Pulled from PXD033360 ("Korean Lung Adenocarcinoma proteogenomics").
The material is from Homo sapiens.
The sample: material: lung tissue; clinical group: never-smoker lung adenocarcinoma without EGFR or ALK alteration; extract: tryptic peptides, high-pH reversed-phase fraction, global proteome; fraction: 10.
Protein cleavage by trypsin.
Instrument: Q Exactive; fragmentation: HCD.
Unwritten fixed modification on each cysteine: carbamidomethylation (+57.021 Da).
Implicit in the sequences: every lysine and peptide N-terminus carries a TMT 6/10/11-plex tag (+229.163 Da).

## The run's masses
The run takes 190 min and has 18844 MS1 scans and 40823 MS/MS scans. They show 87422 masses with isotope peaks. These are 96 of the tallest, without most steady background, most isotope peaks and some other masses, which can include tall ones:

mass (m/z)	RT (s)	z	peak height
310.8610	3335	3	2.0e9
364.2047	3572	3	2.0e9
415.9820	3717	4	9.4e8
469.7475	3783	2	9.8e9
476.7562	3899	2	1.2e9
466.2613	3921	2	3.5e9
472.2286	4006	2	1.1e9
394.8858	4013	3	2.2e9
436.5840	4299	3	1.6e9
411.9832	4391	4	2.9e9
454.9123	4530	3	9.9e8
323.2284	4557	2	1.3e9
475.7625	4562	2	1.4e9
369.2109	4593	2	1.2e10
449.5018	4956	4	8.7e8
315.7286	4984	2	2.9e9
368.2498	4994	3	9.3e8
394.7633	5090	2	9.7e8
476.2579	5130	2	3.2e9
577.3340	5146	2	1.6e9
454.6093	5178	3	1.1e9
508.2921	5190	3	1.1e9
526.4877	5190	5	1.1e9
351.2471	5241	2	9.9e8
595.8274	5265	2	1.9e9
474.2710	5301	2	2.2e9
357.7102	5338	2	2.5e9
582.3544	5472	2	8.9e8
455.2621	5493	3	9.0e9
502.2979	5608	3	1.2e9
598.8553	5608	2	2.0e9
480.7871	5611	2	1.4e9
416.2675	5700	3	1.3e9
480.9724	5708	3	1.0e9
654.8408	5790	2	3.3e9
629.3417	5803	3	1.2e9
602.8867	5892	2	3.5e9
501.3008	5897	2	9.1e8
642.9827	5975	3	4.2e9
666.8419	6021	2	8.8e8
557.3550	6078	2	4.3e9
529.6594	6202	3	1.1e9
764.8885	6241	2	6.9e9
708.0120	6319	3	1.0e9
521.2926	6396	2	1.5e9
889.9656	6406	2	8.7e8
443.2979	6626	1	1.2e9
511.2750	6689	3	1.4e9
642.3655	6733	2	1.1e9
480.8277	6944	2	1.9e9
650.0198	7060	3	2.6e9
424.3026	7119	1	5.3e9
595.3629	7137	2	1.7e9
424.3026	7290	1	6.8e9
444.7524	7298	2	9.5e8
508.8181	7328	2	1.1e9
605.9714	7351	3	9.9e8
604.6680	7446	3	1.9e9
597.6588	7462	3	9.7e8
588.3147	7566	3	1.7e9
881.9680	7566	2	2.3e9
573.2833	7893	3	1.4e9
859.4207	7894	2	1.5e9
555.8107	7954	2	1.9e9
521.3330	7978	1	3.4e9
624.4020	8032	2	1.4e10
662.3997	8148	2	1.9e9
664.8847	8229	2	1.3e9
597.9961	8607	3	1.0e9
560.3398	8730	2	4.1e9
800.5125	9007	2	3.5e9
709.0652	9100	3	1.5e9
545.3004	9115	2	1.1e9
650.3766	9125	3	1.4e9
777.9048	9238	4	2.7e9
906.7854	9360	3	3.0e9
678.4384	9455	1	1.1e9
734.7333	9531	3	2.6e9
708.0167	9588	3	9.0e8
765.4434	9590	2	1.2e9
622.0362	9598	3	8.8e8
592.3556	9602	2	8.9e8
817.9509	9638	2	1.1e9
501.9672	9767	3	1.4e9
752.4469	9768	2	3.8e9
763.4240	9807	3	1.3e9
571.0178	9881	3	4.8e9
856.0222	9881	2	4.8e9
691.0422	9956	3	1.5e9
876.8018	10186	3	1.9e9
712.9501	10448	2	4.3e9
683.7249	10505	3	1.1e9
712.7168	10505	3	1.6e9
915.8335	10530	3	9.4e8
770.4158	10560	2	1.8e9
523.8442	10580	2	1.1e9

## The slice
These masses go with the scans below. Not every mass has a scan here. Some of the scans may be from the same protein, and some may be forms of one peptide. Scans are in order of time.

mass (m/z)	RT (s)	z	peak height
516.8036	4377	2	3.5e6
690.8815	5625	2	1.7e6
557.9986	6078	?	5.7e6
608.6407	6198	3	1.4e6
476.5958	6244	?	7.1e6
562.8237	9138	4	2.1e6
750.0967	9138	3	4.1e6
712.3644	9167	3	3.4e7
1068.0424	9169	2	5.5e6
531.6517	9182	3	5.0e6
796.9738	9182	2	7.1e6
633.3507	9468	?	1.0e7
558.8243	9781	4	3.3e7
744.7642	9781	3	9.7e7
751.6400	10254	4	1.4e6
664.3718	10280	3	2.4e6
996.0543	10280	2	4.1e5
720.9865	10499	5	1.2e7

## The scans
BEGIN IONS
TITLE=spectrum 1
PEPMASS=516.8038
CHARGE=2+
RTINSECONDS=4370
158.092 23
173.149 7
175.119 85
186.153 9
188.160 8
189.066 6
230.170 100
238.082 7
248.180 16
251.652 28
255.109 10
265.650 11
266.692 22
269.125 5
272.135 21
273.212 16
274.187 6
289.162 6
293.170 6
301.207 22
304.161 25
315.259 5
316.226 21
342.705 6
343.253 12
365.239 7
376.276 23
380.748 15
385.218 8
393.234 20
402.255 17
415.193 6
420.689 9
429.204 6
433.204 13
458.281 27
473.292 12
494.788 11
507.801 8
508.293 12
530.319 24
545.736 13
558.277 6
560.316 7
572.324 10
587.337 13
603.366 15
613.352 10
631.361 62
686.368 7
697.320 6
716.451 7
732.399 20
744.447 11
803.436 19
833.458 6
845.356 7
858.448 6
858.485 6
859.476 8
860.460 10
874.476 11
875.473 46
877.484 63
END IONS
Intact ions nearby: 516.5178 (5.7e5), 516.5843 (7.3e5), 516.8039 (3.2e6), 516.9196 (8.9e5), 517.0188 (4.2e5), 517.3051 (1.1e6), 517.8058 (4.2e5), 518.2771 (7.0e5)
Fragment ions: 175.119 y1 +R, 289.162 y2 +N, 560.316 y5 +GTL, 732.399 y7 +TA, 301.207 b1 +A, 402.255 b2 +T, 473.292 b3 +A, 631.361 b5 +GT, 744.447 b6 +L, 858.485 b7 +N, 158.092 y1-NH3, 272.135 y2-NH3, 385.218 y3-NH3, 613.352 b5-H2O, 273.212 a1, 603.366 a5, 716.451 a6, 507.801 precursor-H2O++, 508.293 precursor-NH3++, 230.170 intact tag
Top hit: ATAGTLNR, 0.99
Protein: Talin-1 (TLN1, Q9Y490)

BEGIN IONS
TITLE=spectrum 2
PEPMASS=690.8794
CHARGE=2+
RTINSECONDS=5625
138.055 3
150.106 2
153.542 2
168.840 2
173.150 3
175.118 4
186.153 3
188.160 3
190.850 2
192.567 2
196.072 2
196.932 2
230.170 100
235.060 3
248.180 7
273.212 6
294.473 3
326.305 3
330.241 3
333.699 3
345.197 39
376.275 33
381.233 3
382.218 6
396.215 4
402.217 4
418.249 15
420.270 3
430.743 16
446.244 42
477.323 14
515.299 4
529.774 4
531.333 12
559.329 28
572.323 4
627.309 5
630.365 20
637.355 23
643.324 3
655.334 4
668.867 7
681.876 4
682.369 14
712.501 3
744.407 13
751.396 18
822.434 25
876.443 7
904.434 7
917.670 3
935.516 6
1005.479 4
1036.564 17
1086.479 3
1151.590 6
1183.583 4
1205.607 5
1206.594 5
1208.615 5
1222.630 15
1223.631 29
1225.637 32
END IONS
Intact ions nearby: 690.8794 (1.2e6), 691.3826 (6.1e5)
Fragment ions: 376.275 y1 +K, 477.323 y2 +T, 637.355 y3 +C, 751.396 y4 +N, 822.434 y5 +A, 935.516 y6 +L, 1036.564 y7 +T, 345.197 b1 +D, 446.244 b2 +T, 559.329 b3 +L, 630.365 b4 +A, 744.407 b5 +N, 904.434 b6 +C, 1005.479 b7 +T, 418.249 a2, 531.333 a3, 876.443 a6, 681.876 precursor-H2O++, 682.369 precursor-NH3++, 230.170 intact tag
Top hit: DTLANCTK, 0.99
Protein: Rho guanine nucleotide exchange factor 2 (ARHGEF2, Q92974)

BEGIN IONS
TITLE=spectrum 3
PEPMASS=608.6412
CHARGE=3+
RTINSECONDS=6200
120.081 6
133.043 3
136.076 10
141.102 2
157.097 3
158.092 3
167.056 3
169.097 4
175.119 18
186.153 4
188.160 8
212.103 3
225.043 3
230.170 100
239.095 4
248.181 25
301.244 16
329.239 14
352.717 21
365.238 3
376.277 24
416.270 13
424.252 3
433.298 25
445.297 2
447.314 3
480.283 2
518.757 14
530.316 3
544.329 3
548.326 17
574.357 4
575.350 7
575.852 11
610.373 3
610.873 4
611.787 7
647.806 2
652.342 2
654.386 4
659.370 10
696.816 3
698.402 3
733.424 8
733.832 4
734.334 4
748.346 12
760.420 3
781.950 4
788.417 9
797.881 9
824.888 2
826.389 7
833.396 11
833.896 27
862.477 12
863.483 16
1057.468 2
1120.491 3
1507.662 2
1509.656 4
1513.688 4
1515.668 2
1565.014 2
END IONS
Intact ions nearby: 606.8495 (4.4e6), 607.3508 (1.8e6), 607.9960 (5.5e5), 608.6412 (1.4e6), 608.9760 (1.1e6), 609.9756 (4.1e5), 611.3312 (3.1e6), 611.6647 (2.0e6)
Fragment ions: 376.277 y1 +K, 433.298 y2 +G, 548.326 y3 +D, 352.717 y4++ +R, 518.757 y7++ +GCD, 611.787 y9++ +GE, 748.346 y11++ +SW, 329.239 b1 +V, 416.270 b2 +S, 659.370 b4 +WG, 788.417 b5 +E, 1120.491 b8 +GCD, 530.316 y3-H2O, 301.244 a1, 574.357 a3, 760.420 a5, 133.043 Imm-C(cam), 230.170 intact tag
Top hit: VSWGEGCDRDGK, 0.99
Protein: Prothrombin (F2, P00734)

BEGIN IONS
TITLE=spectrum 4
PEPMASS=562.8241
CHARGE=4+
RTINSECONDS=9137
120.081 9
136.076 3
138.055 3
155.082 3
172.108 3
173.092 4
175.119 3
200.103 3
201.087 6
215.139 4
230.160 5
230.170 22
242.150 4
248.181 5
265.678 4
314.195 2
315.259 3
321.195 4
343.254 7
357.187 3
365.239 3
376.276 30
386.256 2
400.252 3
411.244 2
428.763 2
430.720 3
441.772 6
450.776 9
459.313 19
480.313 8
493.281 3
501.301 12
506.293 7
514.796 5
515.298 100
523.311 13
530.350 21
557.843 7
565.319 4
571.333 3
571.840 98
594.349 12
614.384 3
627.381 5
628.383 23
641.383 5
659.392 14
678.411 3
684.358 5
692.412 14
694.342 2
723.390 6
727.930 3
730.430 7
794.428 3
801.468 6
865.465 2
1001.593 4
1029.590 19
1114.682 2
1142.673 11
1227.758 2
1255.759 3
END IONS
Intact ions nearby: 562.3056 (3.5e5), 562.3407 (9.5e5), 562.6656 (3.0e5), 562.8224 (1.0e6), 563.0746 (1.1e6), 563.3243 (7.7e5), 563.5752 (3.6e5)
Fragment ions: 376.276 y1 +K, 523.311 y2 +M[+15.9949], 594.349 y3 +A, 723.390 y4 +E, 794.428 y5 +A, 865.465 y6 +A, 400.252 b6++, 450.776 b7++ +T, 1029.590 b8 +E, 515.298 b8++, 1142.673 b9 +L, 571.840 b9++, 1255.759 b10 +I, 628.383 b10++, 692.412 b11++ +Q, 727.930 b12++ +A, 459.313 y2-CH4SO, 530.350 y3-CH4SO, 659.392 y4-CH4SO, 730.430 y5-CH4SO, 801.468 y6-CH4SO, 441.772 b7-H2O++, 1001.593 a8, 1114.682 a9, 1227.758 a10, 172.108 int(QA-CO), 173.092 int(AE-CO), 200.103 int(QA), 201.087 int(AE), 242.150 int(IQ), 230.170 intact tag
Top hit: RVAGSVTELIQAAEAM[+15.9949]K, 0.99
Protein: Talin-1 (TLN1, Q9Y490)

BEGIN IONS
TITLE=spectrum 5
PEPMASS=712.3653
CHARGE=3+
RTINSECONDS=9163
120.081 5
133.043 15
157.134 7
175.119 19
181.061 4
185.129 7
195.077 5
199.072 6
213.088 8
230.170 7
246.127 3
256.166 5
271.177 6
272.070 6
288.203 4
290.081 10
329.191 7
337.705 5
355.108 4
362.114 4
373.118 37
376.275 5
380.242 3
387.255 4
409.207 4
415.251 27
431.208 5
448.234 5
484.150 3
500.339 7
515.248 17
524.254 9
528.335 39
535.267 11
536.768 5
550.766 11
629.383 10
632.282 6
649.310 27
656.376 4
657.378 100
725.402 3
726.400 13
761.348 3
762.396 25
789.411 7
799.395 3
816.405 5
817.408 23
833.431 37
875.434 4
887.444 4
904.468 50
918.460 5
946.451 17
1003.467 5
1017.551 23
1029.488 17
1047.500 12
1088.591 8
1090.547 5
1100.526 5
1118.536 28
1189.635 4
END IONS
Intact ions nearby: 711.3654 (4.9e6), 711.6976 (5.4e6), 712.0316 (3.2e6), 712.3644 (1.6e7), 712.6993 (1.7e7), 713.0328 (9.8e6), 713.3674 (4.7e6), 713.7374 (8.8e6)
Fragment ions: 175.119 y1 +R, 288.203 y2 +L, 448.234 y3 +C, 535.267 y4 +S, 649.310 y5 +N, 762.396 y6 +L, 833.431 y7 +A, 904.468 y8 +A, 1017.551 y9 +I, 1088.591 y10 +A, 1189.635 y11 +T, 415.251 b2 +GQ, 528.335 b3 +L, 657.378 b4 +E, 817.408 b5 +C, 946.451 b6 +E, 1047.500 b7 +T, 1118.536 b8 +A, 271.177 y2-NH3, 431.208 y3-NH3, 632.282 y5-NH3, 816.405 y7-NH3, 887.444 y8-NH3, 799.395 b5-H2O, 1029.488 b7-H2O, 1100.526 b8-H2O, 387.255 a2, 500.339 a3, 629.383 a4, 789.411 a5, 918.460 a6, 1090.547 a8, 157.134 int(AI-CO), 185.129 int(AI), 256.166 int(AIA), 272.070 int(EC-H2O), 290.081 int(EC), 362.114 int(NSC), 133.043 Imm-C(cam), 230.170 intact tag
Top hit: GQLECETAIAALNSCLR, 0.99
Protein: Talin-1 (TLN1, Q9Y490)

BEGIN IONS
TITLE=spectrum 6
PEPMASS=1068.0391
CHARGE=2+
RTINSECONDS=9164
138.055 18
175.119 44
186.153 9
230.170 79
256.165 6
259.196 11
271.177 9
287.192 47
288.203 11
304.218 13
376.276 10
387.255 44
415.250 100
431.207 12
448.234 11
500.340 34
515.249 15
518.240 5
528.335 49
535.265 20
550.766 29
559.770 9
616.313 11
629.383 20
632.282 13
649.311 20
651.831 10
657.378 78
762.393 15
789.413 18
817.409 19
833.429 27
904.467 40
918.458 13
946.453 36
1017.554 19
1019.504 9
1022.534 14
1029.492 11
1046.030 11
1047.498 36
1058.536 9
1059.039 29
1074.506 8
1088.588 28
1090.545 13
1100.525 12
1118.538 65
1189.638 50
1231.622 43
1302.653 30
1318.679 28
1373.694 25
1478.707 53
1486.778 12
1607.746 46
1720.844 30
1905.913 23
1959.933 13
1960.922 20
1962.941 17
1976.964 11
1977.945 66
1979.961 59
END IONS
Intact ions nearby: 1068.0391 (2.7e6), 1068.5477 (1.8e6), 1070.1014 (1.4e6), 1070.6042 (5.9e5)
The same neutral mass as scan 5, at another charge and at about the same time. Recurring here: that scan's y4, y5, y6, y7, y8, y9, y10 and y11.
Fragment ions: 175.119 y1 +R, 288.203 y2 +L, 448.234 y3 +C, 535.265 y4 +S, 649.311 y5 +N, 762.393 y6 +L, 833.429 y7 +A, 904.467 y8 +A, 1017.554 y9 +I, 1088.588 y10 +A, 1189.638 y11 +T, 1318.679 y12 +E, 1478.707 y13 +C, 1607.746 y14 +E, 1720.844 y15 +L, 287.192 b1 +G, 415.250 b2 +Q, 528.335 b3 +L, 657.378 b4 +E, 817.409 b5 +C, 946.453 b6 +E, 1047.498 b7 +T, 1118.538 b8 +A, 1231.622 b9 +I, 1302.653 b10 +A, 1373.694 b11 +A, 1486.778 b12 +L, 271.177 y2-NH3, 431.207 y3-NH3, 518.240 y4-NH3, 632.282 y5-NH3, 1029.492 b7-H2O, 1100.525 b8-H2O, 259.196 a1, 387.255 a2, 500.340 a3, 629.383 a4, 789.413 a5, 918.458 a6, 1019.504 a7, 1090.545 a8, 1059.039 precursor-H2O++, 256.165 int(AIA), 230.170 intact tag
Top hit: GQLECETAIAALNSCLR, 0.99
Protein: Talin-1 (TLN1, Q9Y490)

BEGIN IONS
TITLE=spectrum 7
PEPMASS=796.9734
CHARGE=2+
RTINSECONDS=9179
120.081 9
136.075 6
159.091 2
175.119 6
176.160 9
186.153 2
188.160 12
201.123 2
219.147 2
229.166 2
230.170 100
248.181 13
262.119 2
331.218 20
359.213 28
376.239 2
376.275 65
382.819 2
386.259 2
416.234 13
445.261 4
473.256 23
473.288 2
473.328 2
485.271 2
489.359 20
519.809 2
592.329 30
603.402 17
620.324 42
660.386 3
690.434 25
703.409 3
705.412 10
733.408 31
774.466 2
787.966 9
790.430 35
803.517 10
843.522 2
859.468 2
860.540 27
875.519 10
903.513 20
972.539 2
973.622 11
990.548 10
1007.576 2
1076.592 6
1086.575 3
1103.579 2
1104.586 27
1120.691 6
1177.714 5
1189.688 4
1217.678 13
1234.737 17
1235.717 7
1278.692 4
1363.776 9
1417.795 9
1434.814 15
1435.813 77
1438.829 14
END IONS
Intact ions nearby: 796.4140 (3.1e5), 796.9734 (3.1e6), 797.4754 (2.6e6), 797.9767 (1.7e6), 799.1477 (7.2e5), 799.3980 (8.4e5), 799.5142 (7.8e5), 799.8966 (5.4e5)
Fragment ions: 376.275 y1 +K, 489.359 y2 +I, 603.402 y3 +N, 690.434 y4 +S, 803.517 y5 +L, 860.540 y6 +G, 973.622 y7 +L, 1120.691 y8 +F, 1177.714 y9 +G, 1234.737 y10 +G, 359.213 b1 +Q[+0.9840], 416.234 b2 +G, 473.256 b3 +G, 620.324 b4 +F, 733.408 b5 +L, 790.430 b6 +G, 903.513 b7 +L, 990.548 b8 +S, 1104.586 b9 +N, 1217.678 b10 +I, 972.539 b8-H2O, 1086.575 b9-H2O, 331.218 a1, 445.261 a3, 592.329 a4, 705.412 a5, 875.519 a7, 1076.592 a9, 787.966 precursor-H2O++, 201.123 int(LS), 262.119 int(GGF), 120.081 Imm-F, 230.170 intact tag
Top hit: Q[+0.9840]GGFLGLSNIK, 0.99
Protein: Mucin-1 (MUC1, P15941)

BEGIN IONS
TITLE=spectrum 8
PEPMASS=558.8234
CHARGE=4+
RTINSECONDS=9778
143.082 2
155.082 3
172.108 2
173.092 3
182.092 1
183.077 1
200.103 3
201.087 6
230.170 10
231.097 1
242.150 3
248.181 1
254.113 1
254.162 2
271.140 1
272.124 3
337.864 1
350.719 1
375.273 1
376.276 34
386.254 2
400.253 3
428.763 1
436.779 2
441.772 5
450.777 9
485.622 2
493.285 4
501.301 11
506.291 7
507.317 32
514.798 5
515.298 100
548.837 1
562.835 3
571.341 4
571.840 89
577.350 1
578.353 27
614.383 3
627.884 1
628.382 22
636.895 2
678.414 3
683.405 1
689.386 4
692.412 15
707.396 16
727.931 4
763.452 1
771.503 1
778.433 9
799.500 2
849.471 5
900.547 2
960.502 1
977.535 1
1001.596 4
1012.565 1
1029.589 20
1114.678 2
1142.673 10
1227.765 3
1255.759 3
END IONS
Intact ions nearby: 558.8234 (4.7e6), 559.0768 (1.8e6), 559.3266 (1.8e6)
Against scan 4, the neutral mass is about 16.00 Da lighter. The peaks in common include scan 4's b8++, b9, b9++, b10, b10++, b11++, b12++ and y1. Shifted by that mass: scan 4's y2 to 507.317, y3 to 578.353, y4 to 707.396, y5 to 778.433, y6 to 849.471.
Fragment ions: 376.276 y1 +K, 507.317 y2 +M, 254.162 y2++, 578.353 y3 +A, 707.396 y4 +E, 778.433 y5 +A, 849.471 y6 +A, 977.535 y7 +Q, 350.719 b5++, 799.500 b6 +V, 400.253 b6++, 900.547 b7 +T, 450.777 b7++, 1029.589 b8 +E, 515.298 b8++, 1142.673 b9 +L, 571.840 b9++, 1255.759 b10 +I, 628.382 b10++, 692.412 b11++ +Q, 727.931 b12++ +A, 763.452 b13++ +A, 689.386 y4-H2O, 960.502 y7-NH3, 683.405 b5-NH3, 441.772 b7-H2O++, 1012.565 b8-NH3, 506.291 b8-H2O++, 562.835 b9-H2O++, 771.503 a6, 1001.596 a8, 1114.678 a9, 1227.765 a10, 143.082 int(AA), 172.108 int(QA-CO), 173.092 int(AE-CO), 183.077 int(AE-H2O), 200.103 int(QA), 201.087 int(AE), 231.097 int(TE), 242.150 int(IQ), 254.113 int(AAE-H2O), 271.140 int(QAA), 272.124 int(AAE), 230.170 intact tag
Top hit: RVAGSVTELIQAAEAMK, 0.99
Protein: Talin-1 (TLN1, Q9Y490)

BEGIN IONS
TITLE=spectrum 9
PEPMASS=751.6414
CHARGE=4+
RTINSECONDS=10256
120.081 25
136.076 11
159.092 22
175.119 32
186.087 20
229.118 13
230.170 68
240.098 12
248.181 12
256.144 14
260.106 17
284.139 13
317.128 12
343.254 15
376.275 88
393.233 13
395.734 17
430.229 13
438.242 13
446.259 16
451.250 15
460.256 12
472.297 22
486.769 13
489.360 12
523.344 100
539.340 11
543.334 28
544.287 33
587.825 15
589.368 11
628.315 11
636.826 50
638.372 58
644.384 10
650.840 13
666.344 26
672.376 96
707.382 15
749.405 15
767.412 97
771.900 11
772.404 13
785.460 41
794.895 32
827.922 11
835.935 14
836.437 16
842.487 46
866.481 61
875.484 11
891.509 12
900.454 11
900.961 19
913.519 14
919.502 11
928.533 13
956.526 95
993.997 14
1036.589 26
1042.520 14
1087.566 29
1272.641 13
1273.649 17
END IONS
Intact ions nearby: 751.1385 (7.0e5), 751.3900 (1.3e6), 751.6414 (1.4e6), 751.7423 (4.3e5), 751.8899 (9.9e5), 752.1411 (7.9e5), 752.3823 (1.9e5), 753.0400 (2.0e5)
Fragment ions: 175.119 y1 +R, 430.229 y7++, 650.840 y11++, 707.382 y12++ +L, 771.900 y13++ +E, 835.935 y14++ +Q, 900.454 y15++ +E, 919.502 b6, 460.256 b6++, 666.344 b9++ +PWE, 794.895 b11++ +QE, 451.250 b6-H2O++, 891.509 a6, 159.092 Imm-W, 230.170 intact tag, 772.404 y13++ 13C, 836.437 y14++ 13C, 900.961 y15++ 13C
Top hit: RLMGMTPWEQELAQLEAWVGRDR as its M+2 isotope, 0.90
Protein: Rho guanine nucleotide exchange factor 1 (ARHGEF1, Q92888)

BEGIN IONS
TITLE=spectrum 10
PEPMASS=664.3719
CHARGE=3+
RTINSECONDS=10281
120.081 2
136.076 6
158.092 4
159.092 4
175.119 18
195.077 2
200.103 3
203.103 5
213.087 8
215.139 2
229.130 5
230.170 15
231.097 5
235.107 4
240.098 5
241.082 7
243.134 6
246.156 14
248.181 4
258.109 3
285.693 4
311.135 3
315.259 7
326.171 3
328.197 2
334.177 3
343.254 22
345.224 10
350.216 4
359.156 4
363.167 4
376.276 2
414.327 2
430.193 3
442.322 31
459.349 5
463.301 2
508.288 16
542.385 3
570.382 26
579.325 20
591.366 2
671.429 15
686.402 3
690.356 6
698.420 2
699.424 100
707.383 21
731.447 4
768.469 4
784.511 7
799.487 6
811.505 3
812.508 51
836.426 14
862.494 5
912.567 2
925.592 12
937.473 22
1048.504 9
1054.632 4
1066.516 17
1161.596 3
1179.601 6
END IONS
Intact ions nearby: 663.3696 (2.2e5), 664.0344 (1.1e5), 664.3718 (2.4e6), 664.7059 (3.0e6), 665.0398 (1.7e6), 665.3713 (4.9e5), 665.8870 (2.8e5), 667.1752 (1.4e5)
Fragment ions: 175.119 y1 +R, 246.156 y2 +A, 345.224 y3 +V, 508.288 y4 +Y, 579.325 y5 +A, 707.383 y6 +Q, 836.426 y7 +E, 937.473 y8 +T, 1066.516 y9 +E, 1179.601 y10 +L, 343.254 b1 +I, 442.322 b2 +V, 570.382 b3 +Q, 699.424 b4 +E, 812.508 b5 +L, 925.592 b6 +L, 1054.632 b7 +E, 158.092 y1-NH3, 229.130 y2-NH3, 328.197 y3-NH3, 690.356 y6-NH3, 1048.504 y9-H2O, 1161.596 y10-H2O, 315.259 a1, 414.327 a2, 542.385 a3, 671.429 a4, 784.511 a5, 200.103 int(QA), 203.103 int(ET-CO), 213.087 int(ET-H2O), 215.139 int(EL-CO), 231.097 int(ET), 235.107 int(AY), 240.098 int(QE-H2O), 243.134 int(EL), 258.109 int(QE), 334.177 int(AYV), 359.156 int(TEQ), 363.167 int(QAY), 430.193 int(TEQA), 136.076 Imm-Y, 230.170 intact tag
Top hit: IVQELLETEQAYVAR, 0.99
Protein: FYVE, RhoGEF and PH domain-containing protein 2 (FGD2, Q7Z6J4)

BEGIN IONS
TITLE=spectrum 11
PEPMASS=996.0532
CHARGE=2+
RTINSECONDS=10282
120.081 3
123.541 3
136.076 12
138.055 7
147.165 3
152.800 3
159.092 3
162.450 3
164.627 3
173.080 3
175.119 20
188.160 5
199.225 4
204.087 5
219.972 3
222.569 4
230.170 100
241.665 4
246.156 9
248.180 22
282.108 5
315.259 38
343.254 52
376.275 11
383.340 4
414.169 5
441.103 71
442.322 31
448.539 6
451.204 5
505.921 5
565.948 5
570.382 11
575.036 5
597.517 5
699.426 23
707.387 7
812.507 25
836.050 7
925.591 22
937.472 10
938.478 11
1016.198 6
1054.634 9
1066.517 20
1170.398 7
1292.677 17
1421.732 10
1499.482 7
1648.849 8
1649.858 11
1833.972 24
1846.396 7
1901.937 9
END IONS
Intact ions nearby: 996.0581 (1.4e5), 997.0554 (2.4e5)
The same neutral mass as scan 10, at another charge and at about the same time. The peaks in common include scan 10's b5, b6, b7, y1, y2, y6, y8 and y9.
Fragment ions: 175.119 y1 +R, 246.156 y2 +A, 707.387 y6, 937.472 y8 +TE, 1066.517 y9 +E, 1292.677 y11 +LL, 1421.732 y12 +E, 1648.849 y14 +VQ, 343.254 b1 +I, 442.322 b2 +V, 570.382 b3 +Q, 699.426 b4 +E, 812.507 b5 +L, 925.591 b6 +L, 1054.634 b7 +E, 315.259 a1, 136.076 Imm-Y, 230.170 intact tag, 938.478 y8 13C, 1649.858 y14 13C
Top hit: IVQELLETEQAYVAR, 0.99
Protein: FYVE, RhoGEF and PH domain-containing protein 2 (FGD2, Q7Z6J4)

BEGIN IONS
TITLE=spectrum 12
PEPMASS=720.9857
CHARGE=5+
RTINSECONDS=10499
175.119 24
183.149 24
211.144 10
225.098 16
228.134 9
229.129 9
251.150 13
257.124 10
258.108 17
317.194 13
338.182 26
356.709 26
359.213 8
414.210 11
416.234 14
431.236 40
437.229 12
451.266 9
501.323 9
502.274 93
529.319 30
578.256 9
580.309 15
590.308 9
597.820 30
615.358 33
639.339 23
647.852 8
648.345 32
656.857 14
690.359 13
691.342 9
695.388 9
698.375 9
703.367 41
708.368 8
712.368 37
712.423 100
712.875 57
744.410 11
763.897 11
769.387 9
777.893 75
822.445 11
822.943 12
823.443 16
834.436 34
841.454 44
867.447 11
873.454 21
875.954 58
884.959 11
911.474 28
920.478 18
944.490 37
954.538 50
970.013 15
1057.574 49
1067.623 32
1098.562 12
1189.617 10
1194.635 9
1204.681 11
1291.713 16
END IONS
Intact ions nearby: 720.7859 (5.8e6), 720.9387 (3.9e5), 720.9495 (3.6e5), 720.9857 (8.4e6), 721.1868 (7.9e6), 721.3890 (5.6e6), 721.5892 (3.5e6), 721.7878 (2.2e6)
Fragment ions: 175.119 y1 +R, 317.194 y3 +AA, 431.236 y4 +N, 502.274 y5 +A, 615.358 y6 +L, 356.709 y7++ +P, 841.454 y8 +E, 954.538 y9 +I, 1067.623 y10 +L, 1204.681 y11 +H, 1291.713 y12 +S, 359.213 b1 +E, 416.234 b2 +G, 529.319 b3 +I, 744.410 b5 +SQ, 873.454 b6 +E, 944.490 b7 +A, 1057.574 b8 +L, 1194.635 b9 +H, 597.820 b9++, 648.345 b10++ +T, 712.368 b11++ +Q, 777.893 b12++ +M, 834.436 b13++ +L, 884.959 b14++ +T, 920.478 b15++ +A, 970.013 b16++ +V, 1098.562 b18++ +QE, 229.129 y2-NH3, 414.210 y4-NH3, 695.388 y7-NH3, 823.443 y8-H2O, 822.445 y15-H2O++, 822.943 y15-NH3++, 639.339 b10-H2O++, 703.367 b11-H2O++, 769.387 b12-NH3++, 875.954 b14-H2O++, 911.474 b15-H2O++, 1189.617 b20-H2O++, 501.323 a3, 183.149 int(PL-CO), 211.144 int(PL), 225.098 int(SH), 228.134 int(VQ), 251.150 int(LH), 257.124 int(ANA), 258.108 int(QE), 338.182 int(ISH), 451.266 int(ISHL), 712.875 b11++ 13C
Top hit: EGISQEALHTQMLTAVQEISHLIEPLANAAR as its M+1 isotope, 0.98
Protein: Talin-1 (TLN1, Q9Y490)

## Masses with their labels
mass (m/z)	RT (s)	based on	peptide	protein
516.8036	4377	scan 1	ATAGTLNR	TLN1
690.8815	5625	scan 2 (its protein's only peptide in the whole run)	DTLANCTK	ARHGEF2 (rests on one peptide)
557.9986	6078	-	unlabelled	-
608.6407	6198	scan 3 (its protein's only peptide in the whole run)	VSWGEGCDRDGK	F2 (rests on one peptide)
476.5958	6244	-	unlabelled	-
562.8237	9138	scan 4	RVAGSVTELIQAAEAM[+15.9949]K	TLN1
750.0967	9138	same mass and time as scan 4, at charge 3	RVAGSVTELIQAAEAM[+15.9949]K	TLN1
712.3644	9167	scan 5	GQLECETAIAALNSCLR	TLN1
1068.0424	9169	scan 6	GQLECETAIAALNSCLR	TLN1
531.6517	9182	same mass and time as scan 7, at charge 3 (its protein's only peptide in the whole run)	Q[+0.9840]GGFLGLSNIK	MUC1 (rests on one peptide)
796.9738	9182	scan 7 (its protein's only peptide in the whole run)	Q[+0.9840]GGFLGLSNIK	MUC1 (rests on one peptide)
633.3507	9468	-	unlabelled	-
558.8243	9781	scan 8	RVAGSVTELIQAAEAMK	TLN1
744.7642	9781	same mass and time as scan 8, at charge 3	RVAGSVTELIQAAEAMK	TLN1
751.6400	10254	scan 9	RLMGMTPWEQELAQLEAWVGRDR as its M+2 isotope	ARHGEF1
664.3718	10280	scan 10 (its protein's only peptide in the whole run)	IVQELLETEQAYVAR	FGD2 (rests on one peptide)
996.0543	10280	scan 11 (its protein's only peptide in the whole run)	IVQELLETEQAYVAR	FGD2 (rests on one peptide)
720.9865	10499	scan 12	EGISQEALHTQMLTAVQEISHLIEPLANAAR as its M+1 isotope	TLN1

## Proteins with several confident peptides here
- Scans 1, 4, 5, 6, 8 and 12: 4 peptides of Talin-1 (TLN1, Q9Y490). These scans cover residues 1657-1673, 1691-1721, 1999-2006 and 2275-2291 of its 2541 residues.